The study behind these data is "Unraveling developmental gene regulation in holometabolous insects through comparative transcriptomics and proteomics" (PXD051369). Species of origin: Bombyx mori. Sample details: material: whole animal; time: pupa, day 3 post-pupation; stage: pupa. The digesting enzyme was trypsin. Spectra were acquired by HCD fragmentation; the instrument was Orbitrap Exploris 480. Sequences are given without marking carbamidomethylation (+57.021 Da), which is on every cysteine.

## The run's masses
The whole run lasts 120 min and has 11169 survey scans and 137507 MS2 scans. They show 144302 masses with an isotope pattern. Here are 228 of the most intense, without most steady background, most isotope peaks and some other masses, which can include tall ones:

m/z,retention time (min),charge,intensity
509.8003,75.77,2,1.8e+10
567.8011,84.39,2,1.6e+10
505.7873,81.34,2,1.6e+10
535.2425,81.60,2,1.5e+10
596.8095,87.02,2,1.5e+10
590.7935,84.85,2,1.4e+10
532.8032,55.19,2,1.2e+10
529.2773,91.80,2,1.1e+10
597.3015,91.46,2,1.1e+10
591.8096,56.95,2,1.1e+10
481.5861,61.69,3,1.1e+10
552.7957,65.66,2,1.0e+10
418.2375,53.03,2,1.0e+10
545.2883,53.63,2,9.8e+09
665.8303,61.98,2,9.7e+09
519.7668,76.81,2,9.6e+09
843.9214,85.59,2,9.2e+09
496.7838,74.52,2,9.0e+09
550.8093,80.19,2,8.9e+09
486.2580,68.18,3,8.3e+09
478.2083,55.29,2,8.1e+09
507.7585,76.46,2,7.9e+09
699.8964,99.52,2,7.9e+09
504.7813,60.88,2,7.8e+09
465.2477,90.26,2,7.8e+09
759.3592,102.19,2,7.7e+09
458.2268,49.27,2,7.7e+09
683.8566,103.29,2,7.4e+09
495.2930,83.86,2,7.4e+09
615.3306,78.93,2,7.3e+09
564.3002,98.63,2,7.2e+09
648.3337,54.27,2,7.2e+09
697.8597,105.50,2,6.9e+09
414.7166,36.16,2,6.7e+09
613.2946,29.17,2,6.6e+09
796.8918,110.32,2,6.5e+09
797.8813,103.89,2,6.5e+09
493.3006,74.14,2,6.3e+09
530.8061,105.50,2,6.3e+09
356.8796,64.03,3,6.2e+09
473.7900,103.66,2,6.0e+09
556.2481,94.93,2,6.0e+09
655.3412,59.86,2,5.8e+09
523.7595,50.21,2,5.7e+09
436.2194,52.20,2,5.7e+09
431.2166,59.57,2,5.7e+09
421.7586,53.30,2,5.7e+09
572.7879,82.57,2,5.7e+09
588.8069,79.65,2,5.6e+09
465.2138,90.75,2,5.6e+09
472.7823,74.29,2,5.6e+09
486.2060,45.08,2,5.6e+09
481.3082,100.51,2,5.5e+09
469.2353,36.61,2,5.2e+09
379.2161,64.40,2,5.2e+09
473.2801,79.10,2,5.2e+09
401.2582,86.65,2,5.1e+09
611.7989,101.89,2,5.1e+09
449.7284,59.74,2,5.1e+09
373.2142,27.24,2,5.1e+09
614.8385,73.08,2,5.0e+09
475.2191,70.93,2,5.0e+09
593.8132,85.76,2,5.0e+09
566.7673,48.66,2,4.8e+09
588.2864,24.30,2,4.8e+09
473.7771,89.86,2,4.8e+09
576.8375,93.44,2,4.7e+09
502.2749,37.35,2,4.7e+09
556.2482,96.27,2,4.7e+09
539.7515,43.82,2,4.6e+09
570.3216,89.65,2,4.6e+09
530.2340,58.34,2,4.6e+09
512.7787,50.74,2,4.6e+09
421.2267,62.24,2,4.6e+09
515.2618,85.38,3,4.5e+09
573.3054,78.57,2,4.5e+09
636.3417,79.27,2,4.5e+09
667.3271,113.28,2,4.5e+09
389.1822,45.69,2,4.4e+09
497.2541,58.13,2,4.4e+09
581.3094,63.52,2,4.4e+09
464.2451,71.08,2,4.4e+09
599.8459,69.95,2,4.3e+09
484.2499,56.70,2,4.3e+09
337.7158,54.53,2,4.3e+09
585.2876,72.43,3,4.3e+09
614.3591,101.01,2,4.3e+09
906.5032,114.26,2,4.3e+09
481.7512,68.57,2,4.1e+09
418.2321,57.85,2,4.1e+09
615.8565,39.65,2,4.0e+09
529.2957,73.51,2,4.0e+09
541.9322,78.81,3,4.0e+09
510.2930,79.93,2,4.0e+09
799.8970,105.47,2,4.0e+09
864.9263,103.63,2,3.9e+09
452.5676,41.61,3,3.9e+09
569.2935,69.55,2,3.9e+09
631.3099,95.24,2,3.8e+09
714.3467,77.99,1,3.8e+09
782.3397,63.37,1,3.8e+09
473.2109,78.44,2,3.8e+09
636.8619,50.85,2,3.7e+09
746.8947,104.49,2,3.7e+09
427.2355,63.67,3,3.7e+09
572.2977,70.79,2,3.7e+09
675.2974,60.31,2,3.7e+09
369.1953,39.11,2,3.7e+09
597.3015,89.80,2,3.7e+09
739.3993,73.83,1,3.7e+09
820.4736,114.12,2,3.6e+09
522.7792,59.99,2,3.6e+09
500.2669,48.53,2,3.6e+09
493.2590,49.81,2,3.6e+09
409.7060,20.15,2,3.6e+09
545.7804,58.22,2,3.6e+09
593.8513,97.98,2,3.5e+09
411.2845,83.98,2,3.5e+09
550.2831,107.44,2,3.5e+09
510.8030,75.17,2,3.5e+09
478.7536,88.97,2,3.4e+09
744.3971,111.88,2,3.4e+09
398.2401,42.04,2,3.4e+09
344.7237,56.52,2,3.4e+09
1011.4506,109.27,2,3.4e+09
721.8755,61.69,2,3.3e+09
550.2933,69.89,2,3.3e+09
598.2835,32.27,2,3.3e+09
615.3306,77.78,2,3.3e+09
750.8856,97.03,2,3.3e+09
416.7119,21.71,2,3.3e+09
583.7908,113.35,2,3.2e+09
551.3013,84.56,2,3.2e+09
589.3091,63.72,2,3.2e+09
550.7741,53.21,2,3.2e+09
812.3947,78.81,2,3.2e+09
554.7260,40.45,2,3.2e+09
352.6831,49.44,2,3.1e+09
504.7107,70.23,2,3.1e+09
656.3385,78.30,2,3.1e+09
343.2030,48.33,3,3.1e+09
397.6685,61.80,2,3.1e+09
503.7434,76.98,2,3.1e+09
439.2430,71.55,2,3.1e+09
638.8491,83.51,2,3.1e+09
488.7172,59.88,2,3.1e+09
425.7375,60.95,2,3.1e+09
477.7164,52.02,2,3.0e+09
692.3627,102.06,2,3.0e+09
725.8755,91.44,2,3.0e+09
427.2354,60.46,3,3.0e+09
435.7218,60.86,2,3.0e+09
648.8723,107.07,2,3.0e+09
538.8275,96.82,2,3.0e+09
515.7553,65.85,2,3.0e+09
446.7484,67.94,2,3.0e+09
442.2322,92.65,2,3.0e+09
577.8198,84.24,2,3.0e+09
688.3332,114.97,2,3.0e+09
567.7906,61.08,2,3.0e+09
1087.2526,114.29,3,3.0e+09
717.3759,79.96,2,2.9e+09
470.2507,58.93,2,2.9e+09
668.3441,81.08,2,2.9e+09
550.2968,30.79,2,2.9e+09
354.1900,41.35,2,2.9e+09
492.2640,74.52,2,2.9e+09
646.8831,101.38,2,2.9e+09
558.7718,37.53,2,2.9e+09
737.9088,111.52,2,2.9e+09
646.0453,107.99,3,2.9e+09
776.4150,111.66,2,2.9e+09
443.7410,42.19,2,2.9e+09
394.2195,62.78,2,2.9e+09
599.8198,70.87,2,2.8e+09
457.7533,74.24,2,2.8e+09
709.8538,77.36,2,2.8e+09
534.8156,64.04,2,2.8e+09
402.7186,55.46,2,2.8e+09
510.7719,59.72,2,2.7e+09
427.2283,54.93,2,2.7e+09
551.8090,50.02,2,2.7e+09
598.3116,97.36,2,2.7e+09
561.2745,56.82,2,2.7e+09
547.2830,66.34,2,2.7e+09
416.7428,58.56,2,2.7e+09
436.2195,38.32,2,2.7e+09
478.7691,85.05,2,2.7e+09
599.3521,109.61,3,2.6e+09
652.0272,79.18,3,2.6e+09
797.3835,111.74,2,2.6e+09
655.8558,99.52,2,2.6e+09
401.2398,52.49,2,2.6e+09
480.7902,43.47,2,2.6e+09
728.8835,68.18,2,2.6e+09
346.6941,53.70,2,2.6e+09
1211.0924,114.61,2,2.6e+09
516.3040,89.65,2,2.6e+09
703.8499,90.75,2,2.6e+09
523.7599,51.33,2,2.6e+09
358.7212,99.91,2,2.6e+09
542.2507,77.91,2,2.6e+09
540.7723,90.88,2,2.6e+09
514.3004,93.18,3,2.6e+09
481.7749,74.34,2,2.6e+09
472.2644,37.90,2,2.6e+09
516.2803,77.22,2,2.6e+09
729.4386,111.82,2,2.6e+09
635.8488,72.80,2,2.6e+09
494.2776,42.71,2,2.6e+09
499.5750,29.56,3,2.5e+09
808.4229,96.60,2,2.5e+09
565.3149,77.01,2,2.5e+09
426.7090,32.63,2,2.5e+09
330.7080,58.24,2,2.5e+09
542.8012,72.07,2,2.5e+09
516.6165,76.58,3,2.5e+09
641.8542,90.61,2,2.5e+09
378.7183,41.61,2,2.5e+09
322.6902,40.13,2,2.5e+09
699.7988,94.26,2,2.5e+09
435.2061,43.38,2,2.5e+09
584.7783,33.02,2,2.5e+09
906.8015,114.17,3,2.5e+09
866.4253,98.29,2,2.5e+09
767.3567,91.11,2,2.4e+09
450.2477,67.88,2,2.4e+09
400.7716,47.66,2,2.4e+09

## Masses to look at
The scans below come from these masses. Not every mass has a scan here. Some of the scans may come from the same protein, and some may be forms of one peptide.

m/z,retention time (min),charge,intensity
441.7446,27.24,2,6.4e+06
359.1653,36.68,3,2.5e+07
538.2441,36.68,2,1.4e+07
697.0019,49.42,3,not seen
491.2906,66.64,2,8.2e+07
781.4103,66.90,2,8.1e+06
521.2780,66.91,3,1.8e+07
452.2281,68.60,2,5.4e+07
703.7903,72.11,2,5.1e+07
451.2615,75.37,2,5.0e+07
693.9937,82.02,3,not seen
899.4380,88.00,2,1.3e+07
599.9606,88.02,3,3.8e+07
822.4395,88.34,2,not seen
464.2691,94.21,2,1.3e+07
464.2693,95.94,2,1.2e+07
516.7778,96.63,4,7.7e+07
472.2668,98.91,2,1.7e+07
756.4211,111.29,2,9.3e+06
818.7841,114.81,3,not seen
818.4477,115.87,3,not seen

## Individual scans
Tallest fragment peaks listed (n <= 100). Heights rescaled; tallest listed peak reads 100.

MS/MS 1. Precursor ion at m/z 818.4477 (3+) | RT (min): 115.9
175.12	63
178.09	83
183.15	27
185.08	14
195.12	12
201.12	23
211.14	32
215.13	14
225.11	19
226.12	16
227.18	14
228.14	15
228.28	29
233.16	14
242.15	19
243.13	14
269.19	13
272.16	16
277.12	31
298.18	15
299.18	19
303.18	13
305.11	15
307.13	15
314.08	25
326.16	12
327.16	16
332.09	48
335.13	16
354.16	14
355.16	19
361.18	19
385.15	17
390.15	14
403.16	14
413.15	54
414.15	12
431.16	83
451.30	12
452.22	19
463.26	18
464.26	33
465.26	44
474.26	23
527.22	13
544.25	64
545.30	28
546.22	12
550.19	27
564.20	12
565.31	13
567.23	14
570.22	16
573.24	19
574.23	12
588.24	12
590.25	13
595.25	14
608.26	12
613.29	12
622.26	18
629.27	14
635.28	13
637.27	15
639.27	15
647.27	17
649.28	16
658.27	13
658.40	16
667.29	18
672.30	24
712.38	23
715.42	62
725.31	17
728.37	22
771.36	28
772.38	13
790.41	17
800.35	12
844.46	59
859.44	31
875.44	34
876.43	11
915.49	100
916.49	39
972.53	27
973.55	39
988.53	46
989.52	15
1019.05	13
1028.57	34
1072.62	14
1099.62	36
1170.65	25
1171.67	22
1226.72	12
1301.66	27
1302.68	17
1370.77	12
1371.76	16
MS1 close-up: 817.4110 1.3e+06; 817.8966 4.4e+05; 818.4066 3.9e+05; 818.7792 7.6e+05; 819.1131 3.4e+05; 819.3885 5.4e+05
Explained peaks: 175.12 (y1+ +R) | 361.18 (y3+ +AD) | 474.26 (y4+ +L) | 545.30 (y5+ +A) | 658.40 (y6+ +L) | 715.42 (y7+ +G) | 844.46 (y8+ +E) | 915.49 (y9+ +A) | 1028.57 (y10+ +L) | 1099.62 (y11+ +A) | 1170.65 (y12+ +A) | 1370.77 (y14+ +SL) | 332.09 (b3+ +M[+15.9949]N[-17.0265]S) | 431.16 (b4+ +V) | 544.25 (b5+ +L) | 672.30 (b6+ +Q) | 771.36 (b7+ +V) | 314.08 (b3-H2O+) | 413.15 (b4-H2O+) | 527.22 (b5-NH3+) | 242.15 (internal-GLA) | 272.16 (internal-SLA)
Best hit: M[+15.9949]N[-17.0265]SVLQVVGGVSLAALAEGLALADR
Probability: 0.40

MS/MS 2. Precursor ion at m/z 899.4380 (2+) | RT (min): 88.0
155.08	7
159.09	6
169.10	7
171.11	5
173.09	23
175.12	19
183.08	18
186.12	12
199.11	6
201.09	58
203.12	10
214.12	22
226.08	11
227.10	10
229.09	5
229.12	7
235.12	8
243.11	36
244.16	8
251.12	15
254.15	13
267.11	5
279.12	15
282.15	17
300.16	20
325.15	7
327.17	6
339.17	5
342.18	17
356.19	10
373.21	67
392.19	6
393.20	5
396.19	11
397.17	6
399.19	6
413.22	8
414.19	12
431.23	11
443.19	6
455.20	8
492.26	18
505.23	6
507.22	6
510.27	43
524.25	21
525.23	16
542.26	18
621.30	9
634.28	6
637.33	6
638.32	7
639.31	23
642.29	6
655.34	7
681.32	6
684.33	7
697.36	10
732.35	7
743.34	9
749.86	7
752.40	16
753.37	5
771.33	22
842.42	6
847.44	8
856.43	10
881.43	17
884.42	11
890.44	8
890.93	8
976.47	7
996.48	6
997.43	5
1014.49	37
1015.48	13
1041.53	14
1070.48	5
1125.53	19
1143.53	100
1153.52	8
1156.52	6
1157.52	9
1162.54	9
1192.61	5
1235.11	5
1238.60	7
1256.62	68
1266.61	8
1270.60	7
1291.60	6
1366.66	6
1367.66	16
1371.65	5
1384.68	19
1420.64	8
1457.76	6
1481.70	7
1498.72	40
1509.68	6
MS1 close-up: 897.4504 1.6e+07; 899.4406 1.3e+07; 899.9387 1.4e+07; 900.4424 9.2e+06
Explained peaks: 373.21 (y3+ +PEK) | 510.27 (y4+ +H) | 639.31 (y5+ +E) | 752.40 (y6+ +I) | 1014.49 (y8+ +DF) | 1143.53 (y9+ +E) | 1256.62 (y10+ +I) | 1384.68 (y11+ +Q) | 1498.72 (y12+ +N) | 749.86 (y12++) | 201.09 (b2+ +EA) | 300.16 (b3+ +V) | 542.26 (b5+ +NQ) | 655.34 (b6+ +I) | 492.26 (y4-H2O+) | 621.30 (y5-H2O+) | 996.48 (y8-H2O+) | 1125.53 (y9-H2O+) | 1238.60 (y10-H2O+) | 1366.66 (y11-H2O+) | 1367.66 (y11-NH3+) | 684.33 (y11-NH3++) | 1481.70 (y12-NH3+) | 183.08 (b2-H2O+) | 282.15 (b3-H2O+) | 396.19 (b4-H2O+) | 397.17 (b4-NH3+) | 524.25 (b5-H2O+) | 525.23 (b5-NH3+) | 637.33 (b6-H2O+) | 1270.60 (b11-H2O+) | 173.09 (a2+) | 890.44 (precursor-H2O++) | 890.93 (precursor-NH3++) | 171.11 (internal-AV) | 186.12 (internal-VN-CO) | 199.11 (internal-PE-CO) | 214.12 (internal-VN) | 227.10 (internal-PE) | 235.12 (internal-HP) | 243.11 (internal-NQ) | 267.11 (internal-EH) | 342.18 (internal-VNQ) | 356.19 (internal-NQI) | 413.22 (internal-AVNQ) | 505.23 (internal-IEDF)
Best hit: EAVNQIEDFIEHPEK
Probability: 0.99

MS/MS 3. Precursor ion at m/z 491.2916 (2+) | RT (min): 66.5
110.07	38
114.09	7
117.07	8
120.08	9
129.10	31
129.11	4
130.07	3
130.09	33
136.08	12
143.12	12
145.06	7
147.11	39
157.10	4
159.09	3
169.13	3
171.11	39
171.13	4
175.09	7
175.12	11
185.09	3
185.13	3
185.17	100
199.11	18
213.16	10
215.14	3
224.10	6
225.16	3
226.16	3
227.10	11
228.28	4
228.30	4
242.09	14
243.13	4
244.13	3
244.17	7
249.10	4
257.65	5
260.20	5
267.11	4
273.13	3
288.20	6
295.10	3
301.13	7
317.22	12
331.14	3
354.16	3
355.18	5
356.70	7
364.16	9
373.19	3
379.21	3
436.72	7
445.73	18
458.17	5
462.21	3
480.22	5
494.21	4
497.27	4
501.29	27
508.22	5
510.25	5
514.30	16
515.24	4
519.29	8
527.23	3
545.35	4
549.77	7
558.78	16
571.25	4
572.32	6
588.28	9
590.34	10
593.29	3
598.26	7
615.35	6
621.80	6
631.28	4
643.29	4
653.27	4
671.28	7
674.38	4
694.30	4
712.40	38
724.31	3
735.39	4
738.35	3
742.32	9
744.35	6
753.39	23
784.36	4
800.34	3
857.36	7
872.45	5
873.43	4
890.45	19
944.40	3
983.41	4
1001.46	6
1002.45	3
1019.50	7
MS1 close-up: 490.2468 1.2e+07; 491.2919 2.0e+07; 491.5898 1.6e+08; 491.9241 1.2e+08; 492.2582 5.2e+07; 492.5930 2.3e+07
Explained peaks: 175.12 (y1+ +R) | 288.20 (y2+ +L) | 514.30 (y4+ +PE) | 257.65 (y4++) | 615.35 (y5+ +T) | 712.40 (y6+ +P) | 356.70 (y6++) | 171.11 (b2+ +VA) | 497.27 (y4-NH3+) | 143.12 (a2+) | 129.11 (immonium R)
Best hit: VAVPTPELR
Probability: 0.85

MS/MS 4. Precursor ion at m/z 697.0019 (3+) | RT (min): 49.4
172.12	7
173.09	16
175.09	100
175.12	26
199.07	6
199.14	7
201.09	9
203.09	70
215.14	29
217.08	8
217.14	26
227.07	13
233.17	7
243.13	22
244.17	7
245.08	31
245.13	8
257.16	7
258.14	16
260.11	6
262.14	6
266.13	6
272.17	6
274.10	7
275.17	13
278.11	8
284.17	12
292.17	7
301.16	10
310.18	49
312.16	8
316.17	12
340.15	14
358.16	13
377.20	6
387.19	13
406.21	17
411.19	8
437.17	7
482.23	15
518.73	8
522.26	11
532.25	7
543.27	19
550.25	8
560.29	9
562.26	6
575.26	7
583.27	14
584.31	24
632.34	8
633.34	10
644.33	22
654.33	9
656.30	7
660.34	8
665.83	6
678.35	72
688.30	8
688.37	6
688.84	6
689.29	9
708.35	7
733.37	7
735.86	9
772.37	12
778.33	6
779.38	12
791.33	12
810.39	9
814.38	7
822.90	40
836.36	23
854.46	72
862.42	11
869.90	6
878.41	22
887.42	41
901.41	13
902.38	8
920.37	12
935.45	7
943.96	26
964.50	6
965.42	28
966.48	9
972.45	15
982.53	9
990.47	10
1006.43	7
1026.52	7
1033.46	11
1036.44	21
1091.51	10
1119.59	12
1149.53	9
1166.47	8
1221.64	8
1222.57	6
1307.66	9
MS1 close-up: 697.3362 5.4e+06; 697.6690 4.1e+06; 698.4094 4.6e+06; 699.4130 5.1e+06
Explained peaks: 275.17 (y2+ +QK) | 406.21 (y3+ +M) | 543.27 (y4+ +H) | 644.33 (y5+ +T) | 854.46 (y7+ +PL) | 982.53 (y8+ +Q) | 1119.59 (y9+ +H) | 560.29 (y9++) | 1307.66 (y11+ +ST) | 654.33 (y11++) | 735.86 (y12++ +Y) | 779.38 (y13++ +S) | 822.90 (y14++ +S) | 887.42 (y15++ +E) | 943.96 (y16++ +I) | 203.09 (b2+ +AM) | 316.17 (b3+ +I) | 532.25 (b5+ +ES) | 257.16 (y2-H2O+) | 258.14 (y2-NH3+) | 964.50 (y8-H2O+) | 814.38 (y14-NH3++) | 878.41 (y15-H2O++) | 935.45 (y16-NH3++) | 175.09 (a2+) | 708.35 (internal-PLTHMQ)
Best hit: AMIESSYSTHQPLTHMQK
Probability: 0.99

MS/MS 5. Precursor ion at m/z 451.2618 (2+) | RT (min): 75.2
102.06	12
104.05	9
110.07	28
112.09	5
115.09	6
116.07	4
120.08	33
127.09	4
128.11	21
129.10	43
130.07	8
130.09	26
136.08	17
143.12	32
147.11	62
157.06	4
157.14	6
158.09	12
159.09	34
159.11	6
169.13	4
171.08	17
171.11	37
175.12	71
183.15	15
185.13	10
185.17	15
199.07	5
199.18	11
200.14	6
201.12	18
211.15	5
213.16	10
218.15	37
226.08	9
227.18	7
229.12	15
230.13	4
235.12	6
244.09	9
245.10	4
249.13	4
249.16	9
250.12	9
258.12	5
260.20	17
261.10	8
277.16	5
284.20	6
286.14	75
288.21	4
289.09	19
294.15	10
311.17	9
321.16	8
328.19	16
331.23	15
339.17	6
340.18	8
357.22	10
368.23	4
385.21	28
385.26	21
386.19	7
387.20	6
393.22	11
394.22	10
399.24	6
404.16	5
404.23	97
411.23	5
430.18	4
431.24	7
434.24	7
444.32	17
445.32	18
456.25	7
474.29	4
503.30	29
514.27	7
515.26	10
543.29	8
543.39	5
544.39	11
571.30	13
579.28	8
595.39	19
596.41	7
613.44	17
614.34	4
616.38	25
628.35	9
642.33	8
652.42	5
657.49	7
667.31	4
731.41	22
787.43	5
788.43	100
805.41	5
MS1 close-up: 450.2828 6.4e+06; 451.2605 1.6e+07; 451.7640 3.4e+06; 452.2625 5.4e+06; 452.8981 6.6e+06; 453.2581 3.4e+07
Explained peaks: 147.11 (y1+ +K) | 218.15 (y2+ +A) | 404.23 (y3+ +W) | 503.30 (y4+ +V) | 616.38 (y5+ +L) | 731.41 (y6+ +D) | 788.43 (y7+ +G) | 171.11 (b2+ +LG) | 286.14 (b3+ +D) | 129.10 (y1-H2O+) | 130.09 (y1-NH3+) | 200.14 (y2-H2O+) | 201.12 (y2-NH3+) | 387.20 (y3-NH3+) | 143.12 (a2+) | 328.19 (internal-DLV) | 385.21 (internal-GDLV) | 159.09 (immonium W)
Best hit: LGDLVWAK
Probability: 0.99

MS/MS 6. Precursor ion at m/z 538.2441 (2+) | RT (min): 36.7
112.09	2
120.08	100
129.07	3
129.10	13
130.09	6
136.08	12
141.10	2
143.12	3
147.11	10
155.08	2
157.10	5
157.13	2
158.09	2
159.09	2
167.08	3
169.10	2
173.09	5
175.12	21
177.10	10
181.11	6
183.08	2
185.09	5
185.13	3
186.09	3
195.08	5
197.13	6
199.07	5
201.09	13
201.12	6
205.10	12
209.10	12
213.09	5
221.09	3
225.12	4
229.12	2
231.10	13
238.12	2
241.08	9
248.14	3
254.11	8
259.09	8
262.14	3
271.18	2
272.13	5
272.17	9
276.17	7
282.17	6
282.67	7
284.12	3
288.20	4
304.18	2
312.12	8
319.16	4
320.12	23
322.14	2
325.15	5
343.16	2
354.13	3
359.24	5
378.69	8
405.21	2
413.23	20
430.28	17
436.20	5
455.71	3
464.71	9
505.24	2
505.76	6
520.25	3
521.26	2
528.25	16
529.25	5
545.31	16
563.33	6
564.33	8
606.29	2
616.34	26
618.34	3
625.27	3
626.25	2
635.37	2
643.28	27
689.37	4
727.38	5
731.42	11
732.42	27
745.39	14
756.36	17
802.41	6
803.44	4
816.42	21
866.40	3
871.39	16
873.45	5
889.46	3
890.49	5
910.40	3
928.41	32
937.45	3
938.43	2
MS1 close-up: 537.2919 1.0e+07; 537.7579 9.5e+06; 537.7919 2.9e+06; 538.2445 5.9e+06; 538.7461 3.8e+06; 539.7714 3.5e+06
Explained peaks: 175.12 (y1+ +R) | 276.17 (y2+ +T) | 413.23 (y3+ +H) | 528.25 (y4+ +D) | 643.28 (y5+ +D) | 322.14 (y5++) | 756.36 (y6+ +L) | 378.69 (y6++) | 871.39 (y7+ +D) | 436.20 (y7++) | 928.41 (y8+ +G) | 464.71 (y8++) | 205.10 (b2+ +FG) | 320.12 (b3+ +D) | 158.09 (y1-NH3+) | 625.27 (y5-H2O+) | 626.25 (y5-NH3+) | 910.40 (y8-H2O+) | 455.71 (y8-H2O++) | 177.10 (a2+) | 201.12 (internal-DL-CO) | 229.12 (internal-DL) | 112.09 (immonium R-NH3) | 120.08 (immonium F)
Best hit: FGDLDDHTR
Probability: 0.99
Probable co-eluting peptide: SPSAPAPPPPR, charge 2, m/z 537.29; its peaks: 185.09 (b2+) | 272.13 (b3+) | 272.17 (y2+) | 343.16 (b4+) | 563.33 (y5+) | 731.42 (y7+) | 802.41 (b9+)

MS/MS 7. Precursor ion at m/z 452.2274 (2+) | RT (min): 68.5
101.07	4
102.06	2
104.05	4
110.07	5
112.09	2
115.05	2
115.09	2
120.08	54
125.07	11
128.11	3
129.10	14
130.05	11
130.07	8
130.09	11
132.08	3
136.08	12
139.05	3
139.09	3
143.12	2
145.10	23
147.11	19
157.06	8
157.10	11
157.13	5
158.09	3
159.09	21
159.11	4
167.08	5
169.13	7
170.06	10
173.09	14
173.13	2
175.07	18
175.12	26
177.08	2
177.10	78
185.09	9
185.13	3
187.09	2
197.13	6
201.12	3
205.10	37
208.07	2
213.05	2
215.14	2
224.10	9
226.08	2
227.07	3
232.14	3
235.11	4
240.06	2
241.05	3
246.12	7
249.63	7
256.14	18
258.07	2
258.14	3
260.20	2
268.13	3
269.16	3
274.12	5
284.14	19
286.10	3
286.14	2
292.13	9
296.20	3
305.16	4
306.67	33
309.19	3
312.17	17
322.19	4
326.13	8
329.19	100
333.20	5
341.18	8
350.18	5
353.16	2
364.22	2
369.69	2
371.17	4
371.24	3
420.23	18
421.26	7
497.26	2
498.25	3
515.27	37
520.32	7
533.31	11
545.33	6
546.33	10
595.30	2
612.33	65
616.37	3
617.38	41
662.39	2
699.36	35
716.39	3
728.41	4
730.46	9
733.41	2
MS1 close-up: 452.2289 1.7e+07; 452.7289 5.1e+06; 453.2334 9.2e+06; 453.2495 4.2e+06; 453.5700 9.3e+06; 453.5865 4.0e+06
Explained peaks: 175.12 (y1+ +R) | 232.14 (y2+ +G) | 329.19 (y3+ +P) | 515.27 (y4+ +W) | 258.14 (y4++) | 612.33 (y5+ +P) | 306.67 (y5++) | 699.36 (y6+ +S) | 350.18 (y6++) | 205.10 (b2+ +GF) | 292.13 (b3+ +S) | 158.09 (y1-NH3+) | 312.17 (y3-NH3+) | 497.26 (y4-H2O+) | 498.25 (y4-NH3+) | 249.63 (y4-NH3++) | 595.30 (y5-NH3+) | 341.18 (y6-H2O++) | 187.09 (b2-H2O+) | 274.12 (b3-H2O+) | 371.17 (b4-H2O+) | 177.10 (a2+) | 157.10 (internal-SP-CO) | 167.08 (internal-SP-H2O) | 185.09 (internal-SP) | 235.11 (internal-FS) | 256.14 (internal-PW-CO) | 284.14 (internal-PW) | 112.09 (immonium R-NH3) | 120.08 (immonium F) | 159.09 (immonium W)
Best hit: GFSPWPGR
Probability: 0.99

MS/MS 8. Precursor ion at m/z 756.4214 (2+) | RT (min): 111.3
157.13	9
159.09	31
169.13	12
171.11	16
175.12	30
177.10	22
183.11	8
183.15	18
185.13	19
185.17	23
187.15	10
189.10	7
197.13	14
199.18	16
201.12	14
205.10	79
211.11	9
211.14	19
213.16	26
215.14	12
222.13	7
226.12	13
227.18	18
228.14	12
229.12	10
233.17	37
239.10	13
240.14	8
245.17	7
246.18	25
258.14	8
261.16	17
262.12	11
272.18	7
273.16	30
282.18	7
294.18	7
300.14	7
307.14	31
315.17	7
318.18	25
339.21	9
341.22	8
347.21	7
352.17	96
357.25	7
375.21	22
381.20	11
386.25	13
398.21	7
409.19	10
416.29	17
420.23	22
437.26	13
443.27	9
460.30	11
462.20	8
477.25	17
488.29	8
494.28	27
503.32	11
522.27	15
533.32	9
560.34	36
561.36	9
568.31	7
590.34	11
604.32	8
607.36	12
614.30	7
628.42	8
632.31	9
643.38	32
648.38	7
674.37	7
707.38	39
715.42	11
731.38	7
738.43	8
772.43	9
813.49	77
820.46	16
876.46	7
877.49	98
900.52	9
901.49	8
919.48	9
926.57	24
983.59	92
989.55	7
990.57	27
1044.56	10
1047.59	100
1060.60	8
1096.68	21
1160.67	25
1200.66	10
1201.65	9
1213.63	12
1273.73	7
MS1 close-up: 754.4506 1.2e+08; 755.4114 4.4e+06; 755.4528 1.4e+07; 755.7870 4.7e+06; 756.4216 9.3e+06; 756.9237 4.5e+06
Explained peaks: 246.18 (y2+ +VK) | 416.29 (y4+ +GI) | 503.32 (y5+ +S) | 560.34 (y6+ +G) | 707.38 (y7+ +M[+15.9949]) | 820.46 (y8+ +I) | 877.49 (y9+ +G) | 990.57 (y10+ +L) | 1047.59 (y11+ +G) | 1160.67 (y12+ +L) | 205.10 (b2+ +FG) | 352.17 (b3+ +F) | 522.27 (b5+ +LG) | 643.38 (y7-CH4SO+) | 813.49 (y9-CH4SO+) | 926.57 (y10-CH4SO+) | 983.59 (y11-CH4SO+) | 1096.68 (y12-CH4SO+) | 674.37 (b7-H2O+) | 177.10 (a2+) | 494.28 (a5+) | 228.14 (internal-GLG) | 315.17 (internal-GSGI) | 318.18 (internal-GFL) | 341.22 (internal-LGLG) | 375.21 (internal-GFLG)
Best hit: FGFLGLGIM[+15.9949]GSGIVK
Probability: 0.99

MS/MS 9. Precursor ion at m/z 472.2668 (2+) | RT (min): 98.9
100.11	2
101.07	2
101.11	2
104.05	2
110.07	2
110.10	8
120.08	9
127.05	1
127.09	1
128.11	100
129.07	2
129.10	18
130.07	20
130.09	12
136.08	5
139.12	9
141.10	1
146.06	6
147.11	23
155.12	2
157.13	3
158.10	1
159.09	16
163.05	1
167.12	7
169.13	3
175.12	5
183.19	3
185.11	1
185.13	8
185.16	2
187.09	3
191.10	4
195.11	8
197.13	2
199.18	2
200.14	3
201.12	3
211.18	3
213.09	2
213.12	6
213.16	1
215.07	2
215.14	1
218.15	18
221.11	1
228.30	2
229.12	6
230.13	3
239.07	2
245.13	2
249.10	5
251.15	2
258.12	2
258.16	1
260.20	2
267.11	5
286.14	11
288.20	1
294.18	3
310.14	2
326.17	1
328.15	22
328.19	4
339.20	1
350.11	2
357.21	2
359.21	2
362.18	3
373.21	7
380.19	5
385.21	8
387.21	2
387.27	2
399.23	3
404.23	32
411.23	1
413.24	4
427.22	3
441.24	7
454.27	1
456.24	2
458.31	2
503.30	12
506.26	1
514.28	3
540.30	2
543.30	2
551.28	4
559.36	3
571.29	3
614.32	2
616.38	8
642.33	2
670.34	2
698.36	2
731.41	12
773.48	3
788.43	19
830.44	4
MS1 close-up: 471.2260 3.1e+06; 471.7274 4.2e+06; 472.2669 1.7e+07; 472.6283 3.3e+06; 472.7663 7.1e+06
Relative to scan 5, this peptide measures about 42.01 Da heavier. The peaks in common include that scan's y1+, y2+, y3+, y4+, y5+, y6+ and y7+. Shifted by that mass: that scan's b2+ to 213.12, b3+ to 328.15.
Explained peaks: 147.11 (y1+ +K) | 218.15 (y2+ +A) | 404.23 (y3+ +W) | 503.30 (y4+ +V) | 616.38 (y5+ +L) | 731.41 (y6+ +D) | 788.43 (y7+ +G) | 213.12 (b2+ +[+42.0106]-LG) | 328.15 (b3+ +D) | 441.24 (b4+ +L) | 540.30 (b5+ +V) | 129.10 (y1-H2O+) | 130.09 (y1-NH3+) | 200.14 (y2-H2O+) | 201.12 (y2-NH3+) | 195.11 (b2-H2O+) | 310.14 (b3-H2O+) | 128.11 (a1+) | 185.13 (a2+) | 413.24 (a4+) | 185.16 (internal-LV-CO) | 213.16 (internal-LV) | 229.12 (internal-DL) | 230.13 (internal-WA-CO) | 258.12 (internal-WA) | 286.14 (internal-GDL) | 328.19 (internal-DLV) | 385.21 (internal-GDLV) | 101.11 (immonium K) | 159.09 (immonium W)
Best hit: [+42.0106]-LGDLVWAK
Probability: 0.90

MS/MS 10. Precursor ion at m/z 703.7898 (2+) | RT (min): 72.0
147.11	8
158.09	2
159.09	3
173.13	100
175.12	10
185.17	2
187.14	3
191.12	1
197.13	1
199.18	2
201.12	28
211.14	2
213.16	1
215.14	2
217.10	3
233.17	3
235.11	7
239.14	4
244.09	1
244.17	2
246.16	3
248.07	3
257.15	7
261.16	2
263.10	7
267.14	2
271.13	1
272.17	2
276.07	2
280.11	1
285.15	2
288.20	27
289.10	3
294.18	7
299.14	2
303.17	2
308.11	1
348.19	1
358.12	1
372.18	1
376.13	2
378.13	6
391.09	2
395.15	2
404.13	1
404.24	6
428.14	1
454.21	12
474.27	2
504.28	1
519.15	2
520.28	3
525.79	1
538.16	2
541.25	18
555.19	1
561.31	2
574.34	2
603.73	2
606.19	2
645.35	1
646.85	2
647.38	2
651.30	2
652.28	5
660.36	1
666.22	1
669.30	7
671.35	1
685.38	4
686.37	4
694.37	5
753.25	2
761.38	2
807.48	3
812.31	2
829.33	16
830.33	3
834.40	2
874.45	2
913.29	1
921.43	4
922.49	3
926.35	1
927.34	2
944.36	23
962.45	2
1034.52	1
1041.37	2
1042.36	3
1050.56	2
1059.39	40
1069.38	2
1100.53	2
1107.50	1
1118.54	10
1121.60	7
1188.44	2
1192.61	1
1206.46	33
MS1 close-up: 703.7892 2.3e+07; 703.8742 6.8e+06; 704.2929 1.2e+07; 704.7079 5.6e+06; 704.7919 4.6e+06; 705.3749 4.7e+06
Explained peaks: 147.11 (y1+ +K) | 294.18 (y2+ +F) | 454.21 (y3+ +C) | 541.25 (y4+ +S) | 669.30 (y5+ +Q) | 829.33 (y6+ +C) | 944.36 (y7+ +D) | 1059.39 (y8+ +D) | 1206.46 (y9+ +F) | 603.73 (y9++) | 201.12 (b2+ +SL) | 348.19 (b3+ +F) | 651.30 (y5-H2O+) | 652.28 (y5-NH3+) | 812.31 (y6-NH3+) | 926.35 (y7-H2O+) | 927.34 (y7-NH3+) | 1041.37 (y8-H2O+) | 1042.36 (y8-NH3+) | 1188.44 (y9-H2O+) | 173.13 (a2+) | 233.17 (internal-LF-CO) | 235.11 (internal-FD-CO) | 248.07 (internal-SC) | 261.16 (internal-LF) | 263.10 (internal-FD) | 276.07 (internal-DC) | 280.11 (internal-CF-CO) | 289.10 (internal-CQ) | 308.11 (internal-CF) | 358.12 (internal-CQS-H2O) | 376.13 (internal-CQS) | 378.13 (internal-FDD) | 391.09 (internal-DDC) | 404.13 (internal-DCQ) | 519.15 (internal-DDCQ) | 538.16 (internal-FDDC)
Best hit: SLFDDCQSCFK
Probability: 0.99

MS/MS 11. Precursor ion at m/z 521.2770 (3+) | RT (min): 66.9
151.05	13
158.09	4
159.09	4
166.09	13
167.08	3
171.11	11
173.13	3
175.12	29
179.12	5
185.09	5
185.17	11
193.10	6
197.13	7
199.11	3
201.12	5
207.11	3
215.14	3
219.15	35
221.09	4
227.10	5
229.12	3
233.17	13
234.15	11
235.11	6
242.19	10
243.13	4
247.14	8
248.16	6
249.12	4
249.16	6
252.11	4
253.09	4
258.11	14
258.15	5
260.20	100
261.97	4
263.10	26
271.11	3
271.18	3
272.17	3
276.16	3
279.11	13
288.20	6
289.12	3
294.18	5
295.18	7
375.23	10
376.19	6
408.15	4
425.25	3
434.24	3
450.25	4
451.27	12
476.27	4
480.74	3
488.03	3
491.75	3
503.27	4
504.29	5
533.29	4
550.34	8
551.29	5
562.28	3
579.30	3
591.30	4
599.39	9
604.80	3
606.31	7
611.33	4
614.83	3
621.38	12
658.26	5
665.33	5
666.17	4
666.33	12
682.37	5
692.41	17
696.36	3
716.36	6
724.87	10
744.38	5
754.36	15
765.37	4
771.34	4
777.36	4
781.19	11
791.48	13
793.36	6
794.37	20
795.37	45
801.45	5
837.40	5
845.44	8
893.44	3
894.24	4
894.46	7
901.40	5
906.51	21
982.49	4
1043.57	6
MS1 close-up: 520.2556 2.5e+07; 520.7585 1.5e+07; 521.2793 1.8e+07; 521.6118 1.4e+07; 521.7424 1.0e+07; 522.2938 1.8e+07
Explained peaks: 175.12 (y1+ +R) | 288.20 (y2+ +I) | 451.27 (y3+ +Y) | 550.34 (y4+ +V) | 621.38 (y5+ +A) | 692.41 (y6+ +A) | 791.48 (y7+ +V) | 906.51 (y8+ +D) | 1043.57 (y9+ +H) | 579.30 (y10++ +N) | 614.83 (y11++ +A) | 696.36 (y12++ +Y) | 724.87 (y13++ +G) | 171.11 (b2+ +LG) | 771.34 (b7+) | 158.09 (y1-NH3+) | 271.18 (y2-NH3+) | 434.24 (y3-NH3+) | 606.31 (y11-NH3++) | 716.36 (y13-NH3++)
Best hit: LGYANHDVAAVYIR
Probability: 0.99

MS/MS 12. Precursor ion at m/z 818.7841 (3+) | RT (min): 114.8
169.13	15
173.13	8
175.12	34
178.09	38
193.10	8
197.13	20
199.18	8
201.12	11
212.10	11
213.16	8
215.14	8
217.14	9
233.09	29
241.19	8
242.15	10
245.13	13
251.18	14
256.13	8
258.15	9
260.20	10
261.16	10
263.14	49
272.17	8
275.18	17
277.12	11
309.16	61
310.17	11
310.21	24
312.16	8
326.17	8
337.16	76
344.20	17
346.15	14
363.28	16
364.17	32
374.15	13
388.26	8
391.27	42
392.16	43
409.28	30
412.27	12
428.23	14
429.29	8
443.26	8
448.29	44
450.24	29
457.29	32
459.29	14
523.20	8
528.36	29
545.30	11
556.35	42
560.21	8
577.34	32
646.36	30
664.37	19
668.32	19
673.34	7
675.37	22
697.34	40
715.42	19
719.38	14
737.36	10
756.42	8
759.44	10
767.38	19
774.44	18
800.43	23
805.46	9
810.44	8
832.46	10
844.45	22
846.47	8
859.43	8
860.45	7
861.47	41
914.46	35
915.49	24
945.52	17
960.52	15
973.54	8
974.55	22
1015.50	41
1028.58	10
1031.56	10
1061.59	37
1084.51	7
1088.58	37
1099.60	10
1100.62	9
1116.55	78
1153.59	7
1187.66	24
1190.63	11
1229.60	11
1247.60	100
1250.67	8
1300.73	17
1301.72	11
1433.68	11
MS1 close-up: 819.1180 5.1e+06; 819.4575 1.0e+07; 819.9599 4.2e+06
Explained peaks: 175.12 (y1+ +R) | 545.30 (y5+) | 715.42 (y7+ +GL) | 844.45 (y8+ +E) | 915.49 (y9+ +A) | 1028.58 (y10+ +L) | 1099.60 (y11+ +A) | 673.34 (b6+) | 1153.59 (b12-H2O+)
Best hit: MNSVLQVVGGVSLAALAEGLALADR
Probability: 0.70

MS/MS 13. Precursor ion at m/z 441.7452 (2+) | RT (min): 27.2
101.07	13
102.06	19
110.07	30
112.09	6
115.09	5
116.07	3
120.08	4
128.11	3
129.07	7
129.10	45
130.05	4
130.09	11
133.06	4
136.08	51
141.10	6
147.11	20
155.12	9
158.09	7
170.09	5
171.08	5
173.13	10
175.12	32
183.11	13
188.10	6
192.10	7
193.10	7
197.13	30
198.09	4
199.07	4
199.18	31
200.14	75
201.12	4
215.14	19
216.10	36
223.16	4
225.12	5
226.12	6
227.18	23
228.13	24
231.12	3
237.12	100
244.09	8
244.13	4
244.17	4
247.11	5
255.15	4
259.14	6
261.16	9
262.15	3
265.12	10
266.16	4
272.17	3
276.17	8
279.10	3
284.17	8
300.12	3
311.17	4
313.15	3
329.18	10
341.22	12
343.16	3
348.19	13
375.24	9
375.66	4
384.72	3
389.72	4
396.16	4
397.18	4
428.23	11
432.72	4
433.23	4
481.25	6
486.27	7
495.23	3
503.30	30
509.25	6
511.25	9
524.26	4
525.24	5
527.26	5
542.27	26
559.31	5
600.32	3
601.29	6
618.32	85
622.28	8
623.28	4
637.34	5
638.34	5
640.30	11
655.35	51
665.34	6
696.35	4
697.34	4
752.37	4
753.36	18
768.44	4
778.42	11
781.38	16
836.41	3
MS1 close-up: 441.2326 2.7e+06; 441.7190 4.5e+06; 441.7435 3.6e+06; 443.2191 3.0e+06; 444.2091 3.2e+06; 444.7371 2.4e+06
Explained peaks: 147.11 (y1+ +K) | 284.17 (y2+ +H) | 428.23 (y4+ +SG) | 542.27 (y5+ +N) | 655.35 (y6+ +L) | 768.44 (y7+ +L) | 384.72 (y7++) | 228.13 (b2+ +NL) | 341.22 (b3+ +L) | 129.10 (y1-H2O+) | 130.09 (y1-NH3+) | 266.16 (y2-H2O+) | 524.26 (y5-H2O+) | 525.24 (y5-NH3+) | 637.34 (y6-H2O+) | 200.14 (a2+) | 396.16 (internal-NSGH) | 110.07 (immonium H)
Best hit: NLLNSGHK
Probability: 0.99
Probable co-eluting peptide: TYDQVTR, charge 2, m/z 441.72; its peaks: 175.12 (y1+) | 265.12 (b2+) | 276.17 (y2+) | 375.24 (y3+) | 503.30 (y4+) | 618.32 (y5+) | 781.38 (y6+)

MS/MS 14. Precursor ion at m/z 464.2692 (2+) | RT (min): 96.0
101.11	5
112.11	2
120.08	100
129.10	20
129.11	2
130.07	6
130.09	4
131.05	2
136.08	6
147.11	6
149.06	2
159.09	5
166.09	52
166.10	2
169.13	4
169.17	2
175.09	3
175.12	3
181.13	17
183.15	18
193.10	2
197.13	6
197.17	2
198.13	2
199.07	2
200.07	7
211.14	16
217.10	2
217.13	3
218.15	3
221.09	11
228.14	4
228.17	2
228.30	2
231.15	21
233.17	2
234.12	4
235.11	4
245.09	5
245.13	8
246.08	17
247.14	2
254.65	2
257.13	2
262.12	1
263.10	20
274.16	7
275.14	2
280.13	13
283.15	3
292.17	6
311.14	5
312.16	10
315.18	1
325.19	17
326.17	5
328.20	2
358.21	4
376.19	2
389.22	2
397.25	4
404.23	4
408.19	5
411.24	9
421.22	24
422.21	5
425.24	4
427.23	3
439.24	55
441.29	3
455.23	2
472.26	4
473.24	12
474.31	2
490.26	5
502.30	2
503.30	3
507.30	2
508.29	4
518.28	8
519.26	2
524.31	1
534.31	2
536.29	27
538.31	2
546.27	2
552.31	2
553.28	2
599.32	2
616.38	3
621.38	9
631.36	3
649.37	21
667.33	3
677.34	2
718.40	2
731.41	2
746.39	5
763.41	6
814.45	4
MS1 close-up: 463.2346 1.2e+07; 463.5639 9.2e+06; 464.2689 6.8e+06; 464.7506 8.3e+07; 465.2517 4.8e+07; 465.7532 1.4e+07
Explained peaks: 147.11 (y1+ +K) | 218.15 (y2+ +A) | 404.23 (y3+ +W) | 503.30 (y4+ +V) | 616.38 (y5+ +L) | 731.41 (y6+ +D) | 197.13 (b2+ +[+26.0157]-LG) | 312.16 (b3+ +D) | 425.24 (b4+ +L) | 524.31 (b5+ +V) | 129.10 (y1-H2O+) | 130.09 (y1-NH3+) | 763.41 (b7-H2O+) | 112.11 (a1+) | 169.13 (a2+) | 397.25 (a4+) | 101.11 (immonium K) | 159.09 (immonium W)
Best hit: [+26.0157]-LGDLVWAK
Probability: 0.35

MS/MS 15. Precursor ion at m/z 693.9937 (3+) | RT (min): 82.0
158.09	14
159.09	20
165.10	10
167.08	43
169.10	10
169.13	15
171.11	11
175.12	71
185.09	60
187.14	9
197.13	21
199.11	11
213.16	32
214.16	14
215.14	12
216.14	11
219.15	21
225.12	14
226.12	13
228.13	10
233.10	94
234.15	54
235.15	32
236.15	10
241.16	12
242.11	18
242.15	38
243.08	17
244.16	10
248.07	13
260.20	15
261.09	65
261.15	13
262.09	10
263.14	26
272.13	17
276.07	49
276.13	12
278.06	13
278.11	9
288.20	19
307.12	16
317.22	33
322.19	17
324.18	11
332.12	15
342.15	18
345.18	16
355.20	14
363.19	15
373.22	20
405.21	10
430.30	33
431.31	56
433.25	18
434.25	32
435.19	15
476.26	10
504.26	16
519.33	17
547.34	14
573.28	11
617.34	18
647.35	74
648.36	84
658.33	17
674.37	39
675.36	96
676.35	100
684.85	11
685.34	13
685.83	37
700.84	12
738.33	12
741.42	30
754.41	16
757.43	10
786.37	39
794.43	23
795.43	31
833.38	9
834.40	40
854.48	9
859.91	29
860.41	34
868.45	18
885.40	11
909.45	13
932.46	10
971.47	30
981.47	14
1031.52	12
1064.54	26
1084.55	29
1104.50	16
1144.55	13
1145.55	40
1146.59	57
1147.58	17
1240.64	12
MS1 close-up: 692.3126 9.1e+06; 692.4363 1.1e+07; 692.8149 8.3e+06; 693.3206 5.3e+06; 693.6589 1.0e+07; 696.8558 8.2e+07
Explained peaks: 234.15 (y2+ +SK) | 363.19 (y3+ +E) | 674.37 (y6+ +PTL) | 834.40 (y7+ +C) | 971.47 (y8+ +H) | 1084.55 (y9+ +L) | 1240.64 (y11+ +GV) | 700.84 (y12++ +C) | 786.37 (y14++ +GN) | 859.91 (y15++ +F) | 909.45 (y16++ +V) | 261.09 (b2+ +EM) | 216.14 (y2-H2O+) | 345.18 (y3-H2O+) | 243.08 (b2-H2O+) | 342.15 (b3-H2O+) | 233.10 (a2+) | 860.41 (y15++ M+1)
Best hit: EMVFGNCGVLHCPTLESK at M+2
Probability: 0.99

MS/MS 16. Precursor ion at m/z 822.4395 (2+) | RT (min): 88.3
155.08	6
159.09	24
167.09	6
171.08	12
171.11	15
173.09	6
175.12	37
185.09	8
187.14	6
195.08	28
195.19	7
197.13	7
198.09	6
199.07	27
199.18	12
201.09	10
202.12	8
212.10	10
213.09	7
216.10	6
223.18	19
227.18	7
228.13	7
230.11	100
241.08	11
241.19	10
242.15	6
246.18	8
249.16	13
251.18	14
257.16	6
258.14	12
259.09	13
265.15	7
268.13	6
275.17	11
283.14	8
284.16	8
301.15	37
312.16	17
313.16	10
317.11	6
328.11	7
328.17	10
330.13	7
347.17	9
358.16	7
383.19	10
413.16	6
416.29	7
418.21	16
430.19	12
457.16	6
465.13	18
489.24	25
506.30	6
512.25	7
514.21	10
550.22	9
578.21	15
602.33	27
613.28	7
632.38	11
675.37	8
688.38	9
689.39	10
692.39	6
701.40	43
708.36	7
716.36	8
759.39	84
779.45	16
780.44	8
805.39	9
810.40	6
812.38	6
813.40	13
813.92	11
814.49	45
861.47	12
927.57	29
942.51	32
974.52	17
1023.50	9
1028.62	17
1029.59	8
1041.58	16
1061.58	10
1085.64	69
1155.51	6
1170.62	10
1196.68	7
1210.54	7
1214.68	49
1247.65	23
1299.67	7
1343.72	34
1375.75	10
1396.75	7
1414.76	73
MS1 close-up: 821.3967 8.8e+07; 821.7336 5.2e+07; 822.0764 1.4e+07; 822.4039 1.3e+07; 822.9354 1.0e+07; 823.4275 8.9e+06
Explained peaks: 175.12 (y1+ +R) | 347.17 (y3+ +GD) | 418.21 (y4+ +A) | 489.24 (y5+ +A) | 602.33 (y6+ +L) | 701.40 (y7+ +V) | 814.49 (y8+ +I) | 927.57 (y9+ +L) | 1028.62 (y10+ +T) | 1085.64 (y11+ +G) | 1214.68 (y12+ +E) | 1343.72 (y13+ +E) | 1414.76 (y14+ +A) | 230.11 (b2+ +TQ) | 301.15 (b3+ +A) | 430.19 (b4+ +E) | 506.30 (y10-NH3++) | 1196.68 (y12-H2O+) | 1396.75 (y14-H2O+) | 212.10 (b2-H2O+) | 213.09 (b2-NH3+) | 283.14 (b3-H2O+) | 413.16 (b4-NH3+) | 812.38 (b8-H2O+) | 202.12 (a2+) | 813.92 (precursor-NH3++) | 173.09 (internal-AE-CO) | 199.18 (internal-LI-CO) | 201.09 (internal-AE) | 227.18 (internal-LI) | 241.08 (internal-EE-H2O) | 259.09 (internal-EE) | 330.13 (internal-AEE)
Best hit: TQAEEGTLIVLAAGDR
Probability: 0.90
Probable co-eluting peptide: QSEEEVYFSASVLR, charge 2, m/z 822.40; its peaks: 216.10 (b2+) | 632.38 (y6+) | 779.45 (y7+) | 942.51 (y8+) | 1041.58 (y9+) | 1170.62 (y10+) | 1299.67 (y11+)

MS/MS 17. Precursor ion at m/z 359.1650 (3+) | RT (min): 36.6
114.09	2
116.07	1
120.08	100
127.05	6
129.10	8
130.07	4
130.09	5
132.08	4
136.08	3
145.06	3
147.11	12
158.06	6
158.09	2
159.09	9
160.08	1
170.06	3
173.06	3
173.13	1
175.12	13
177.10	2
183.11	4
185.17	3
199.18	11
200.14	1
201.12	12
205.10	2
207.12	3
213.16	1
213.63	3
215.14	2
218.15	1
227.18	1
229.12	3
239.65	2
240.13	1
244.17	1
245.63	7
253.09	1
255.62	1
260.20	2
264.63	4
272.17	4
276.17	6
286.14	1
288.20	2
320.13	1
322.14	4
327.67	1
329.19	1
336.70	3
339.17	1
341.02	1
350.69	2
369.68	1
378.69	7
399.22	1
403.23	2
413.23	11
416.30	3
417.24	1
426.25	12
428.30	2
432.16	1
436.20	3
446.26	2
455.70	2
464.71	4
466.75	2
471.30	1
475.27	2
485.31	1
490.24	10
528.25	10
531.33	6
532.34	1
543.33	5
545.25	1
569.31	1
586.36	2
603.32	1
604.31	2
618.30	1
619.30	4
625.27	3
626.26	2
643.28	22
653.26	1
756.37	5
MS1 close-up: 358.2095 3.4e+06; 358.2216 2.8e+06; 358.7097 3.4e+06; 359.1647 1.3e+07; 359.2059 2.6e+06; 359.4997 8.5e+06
The same neutral mass as scan 6, at another charge and at about the same time. The peaks in common include scan 6's y3+, y4+, y5+, y5++, y6+, y6++, y7++ and y8++.
Explained peaks: 175.12 (y1+ +R) | 276.17 (y2+ +T) | 413.23 (y3+ +H) | 207.12 (y3++) | 528.25 (y4+ +D) | 264.63 (y4++) | 643.28 (y5+ +D) | 322.14 (y5++) | 756.37 (y6+ +L) | 378.69 (y6++) | 436.20 (y7++ +D) | 464.71 (y8++ +G) | 205.10 (b2+ +FG) | 320.13 (b3+ +D) | 158.09 (y1-NH3+) | 255.62 (y4-H2O++) | 625.27 (y5-H2O+) | 626.26 (y5-NH3+) | 369.68 (y6-H2O++) | 455.70 (y8-H2O++) | 177.10 (a2+) | 145.06 (internal-GD-CO) | 173.06 (internal-GD) | 201.12 (internal-DL-CO) | 229.12 (internal-DL) | 253.09 (internal-DH) | 286.14 (internal-GDL) | 120.08 (immonium F)
Best hit: FGDLDDHTR
Probability: 0.99

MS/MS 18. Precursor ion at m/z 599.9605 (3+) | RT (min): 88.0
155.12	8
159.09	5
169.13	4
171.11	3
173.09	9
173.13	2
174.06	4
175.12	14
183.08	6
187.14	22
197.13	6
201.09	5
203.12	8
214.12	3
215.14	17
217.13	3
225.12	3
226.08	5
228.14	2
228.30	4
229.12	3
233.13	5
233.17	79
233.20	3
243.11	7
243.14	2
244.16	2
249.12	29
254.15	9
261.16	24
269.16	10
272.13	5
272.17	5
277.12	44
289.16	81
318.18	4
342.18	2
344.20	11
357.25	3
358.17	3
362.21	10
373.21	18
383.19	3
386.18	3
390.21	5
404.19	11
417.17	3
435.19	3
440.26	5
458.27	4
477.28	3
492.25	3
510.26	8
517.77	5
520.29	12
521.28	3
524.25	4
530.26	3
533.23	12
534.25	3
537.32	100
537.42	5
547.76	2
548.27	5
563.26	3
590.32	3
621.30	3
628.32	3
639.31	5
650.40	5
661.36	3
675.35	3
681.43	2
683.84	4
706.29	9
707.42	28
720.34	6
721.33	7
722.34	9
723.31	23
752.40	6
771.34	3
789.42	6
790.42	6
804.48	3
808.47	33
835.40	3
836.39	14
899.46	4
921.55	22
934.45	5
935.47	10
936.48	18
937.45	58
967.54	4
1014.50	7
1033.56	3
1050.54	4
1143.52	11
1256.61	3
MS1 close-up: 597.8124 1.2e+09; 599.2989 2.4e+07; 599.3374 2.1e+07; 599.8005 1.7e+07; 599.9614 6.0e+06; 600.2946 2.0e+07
The same neutral mass as scan 2, in a different charge state and at about the same time. Recurring here: that scan's b2+, y3+, y4+, y5+, y6+, y8+, y9+ and y10+.
Explained peaks: 373.21 (y3+ +PEK) | 510.26 (y4+ +H) | 639.31 (y5+ +E) | 752.40 (y6+ +I) | 899.46 (y7+ +F) | 1014.50 (y8+ +D) | 1143.52 (y9+ +E) | 1256.61 (y10+ +I) | 201.09 (b2+ +EA) | 492.25 (y4-H2O+) | 621.30 (y5-H2O+) | 563.26 (y9-H2O++) | 683.84 (y11-H2O++) | 183.08 (b2-H2O+) | 524.25 (b5-H2O+) | 173.09 (a2+)
Best hit: EAVNQIEDFIEHPEK
Probability: 0.90

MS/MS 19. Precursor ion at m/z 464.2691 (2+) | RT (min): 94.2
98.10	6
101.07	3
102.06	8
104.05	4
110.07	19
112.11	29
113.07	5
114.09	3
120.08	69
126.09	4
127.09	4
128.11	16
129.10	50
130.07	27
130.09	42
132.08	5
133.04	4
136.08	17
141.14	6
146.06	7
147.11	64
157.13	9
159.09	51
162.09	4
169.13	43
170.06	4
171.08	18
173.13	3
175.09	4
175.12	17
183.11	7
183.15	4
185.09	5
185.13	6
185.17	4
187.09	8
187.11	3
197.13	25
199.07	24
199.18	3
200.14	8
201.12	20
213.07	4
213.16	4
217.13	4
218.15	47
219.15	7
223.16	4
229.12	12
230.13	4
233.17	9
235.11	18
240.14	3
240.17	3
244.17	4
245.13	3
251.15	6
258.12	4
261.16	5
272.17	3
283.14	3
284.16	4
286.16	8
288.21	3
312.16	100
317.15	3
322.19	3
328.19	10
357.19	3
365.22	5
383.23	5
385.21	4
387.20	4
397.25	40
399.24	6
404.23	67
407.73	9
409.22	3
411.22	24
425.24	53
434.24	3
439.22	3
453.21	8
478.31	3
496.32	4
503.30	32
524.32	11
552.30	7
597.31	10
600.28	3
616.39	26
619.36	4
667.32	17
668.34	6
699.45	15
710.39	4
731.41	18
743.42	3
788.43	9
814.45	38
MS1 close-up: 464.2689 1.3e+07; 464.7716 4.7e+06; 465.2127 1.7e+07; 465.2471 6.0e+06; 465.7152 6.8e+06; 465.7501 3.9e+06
Relative to scan 5, the neutral mass is about 26.01 Da heavier. Recurring here: that scan's y1+, y2+, y3+, y4+, y5+, y6+ and y7+. Moved by the same mass: that scan's b2+ to 197.13, b3+ to 312.16.
Explained peaks: 147.11 (y1+ +K) | 218.15 (y2+ +A) | 404.23 (y3+ +W) | 503.30 (y4+ +V) | 616.39 (y5+ +L) | 731.41 (y6+ +D) | 788.43 (y7+ +G) | 197.13 (b2+ +[+26.0157]-LG) | 312.16 (b3+ +D) | 425.24 (b4+ +L) | 524.32 (b5+ +V) | 710.39 (b6+ +W) | 129.10 (y1-H2O+) | 130.09 (y1-NH3+) | 200.14 (y2-H2O+) | 201.12 (y2-NH3+) | 387.20 (y3-NH3+) | 112.11 (a1+) | 169.13 (a2+) | 284.16 (a3+) | 397.25 (a4+) | 496.32 (a5+) | 185.17 (internal-LV-CO) | 213.16 (internal-LV) | 229.12 (internal-DL) | 230.13 (internal-WA-CO) | 258.12 (internal-WA) | 286.16 (internal-VW) | 328.19 (internal-DLV) | 385.21 (internal-GDLV) | 399.24 (internal-LVW) | 159.09 (immonium W)
Best hit: [+26.0157]-LGDLVWAK
Probability: 0.80

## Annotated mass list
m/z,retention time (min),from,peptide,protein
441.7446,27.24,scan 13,NLLNSGHK,Cytokine-like nuclear factor N-PAC (A0A8R2QXN7)
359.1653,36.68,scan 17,FGDLDDHTR,Cytokine-like nuclear factor N-PAC (A0A8R2QXN7)
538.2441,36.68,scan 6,FGDLDDHTR,Cytokine-like nuclear factor N-PAC (A0A8R2QXN7)
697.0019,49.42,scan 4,AMIESSYSTHQPLTHMQK,Cytokine-like nuclear factor N-PAC (A0A8R2QXN7)
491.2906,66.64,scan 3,VAVPTPELR,Cytokine-like nuclear factor N-PAC (A0A8R2QXN7)
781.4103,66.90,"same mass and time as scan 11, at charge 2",LGYANHDVAAVYIR,Cytokine-like nuclear factor N-PAC (A0A8R2QXN7)
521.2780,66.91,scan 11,LGYANHDVAAVYIR,Cytokine-like nuclear factor N-PAC (A0A8R2QXN7)
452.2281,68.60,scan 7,GFSPWPGR,Cytokine-like nuclear factor N-PAC (A0A8R2QXN7)
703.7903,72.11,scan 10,SLFDDCQSCFK,Cytokine-like nuclear factor N-PAC (A0A8R2QXN7)
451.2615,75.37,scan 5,LGDLVWAK,Cytokine-like nuclear factor N-PAC (A0A8R2QXN7)
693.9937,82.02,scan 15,EMVFGNCGVLHCPTLESK at M+2,Cytokine-like nuclear factor N-PAC (A0A8R2QXN7)
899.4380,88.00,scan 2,EAVNQIEDFIEHPEK,Cytokine-like nuclear factor N-PAC (A0A8R2QXN7)
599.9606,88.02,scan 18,EAVNQIEDFIEHPEK,Cytokine-like nuclear factor N-PAC (A0A8R2QXN7)
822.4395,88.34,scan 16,TQAEEGTLIVLAAGDR,Cytokine-like nuclear factor N-PAC (A0A8R2QXN7)
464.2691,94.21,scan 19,[+26.0157]-LGDLVWAK (uncertain),"Cytokine-like nuclear factor N-PAC (A0A8R2QXN7), if the peptide is right"
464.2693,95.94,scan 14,[+26.0157]-LGDLVWAK (only a guess),"Cytokine-like nuclear factor N-PAC (A0A8R2QXN7), if the peptide is right"
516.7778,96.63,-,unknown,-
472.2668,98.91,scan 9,[+42.0106]-LGDLVWAK,Cytokine-like nuclear factor N-PAC (A0A8R2QXN7)
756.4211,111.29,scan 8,FGFLGLGIM[+15.9949]GSGIVK,Cytokine-like nuclear factor N-PAC (A0A8R2QXN7)
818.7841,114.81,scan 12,MNSVLQVVGGVSLAALAEGLALADR (uncertain),"Cytokine-like nuclear factor N-PAC (A0A8R2QXN7), if the peptide is right"
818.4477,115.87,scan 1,M[+15.9949]N[-17.0265]SVLQVVGGVSLAALAEGLALADR (only a guess),"Cytokine-like nuclear factor N-PAC (A0A8R2QXN7), if the peptide is right"

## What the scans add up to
- Scans 2, 3, 4, 5, 6, 7, 8, 9, 10, 11, 13, 15, 16, 17 and 18: 12 peptides of Cytokine-like nuclear factor N-PAC (A0A8R2QXN7). These scans cover residues 7-14, 17-33, 81-104, 240-262, 309-326, 363-389, 460-477 and 509-522 of its 525 residues. Scans 1, 12, 14 and 19 may belong here too.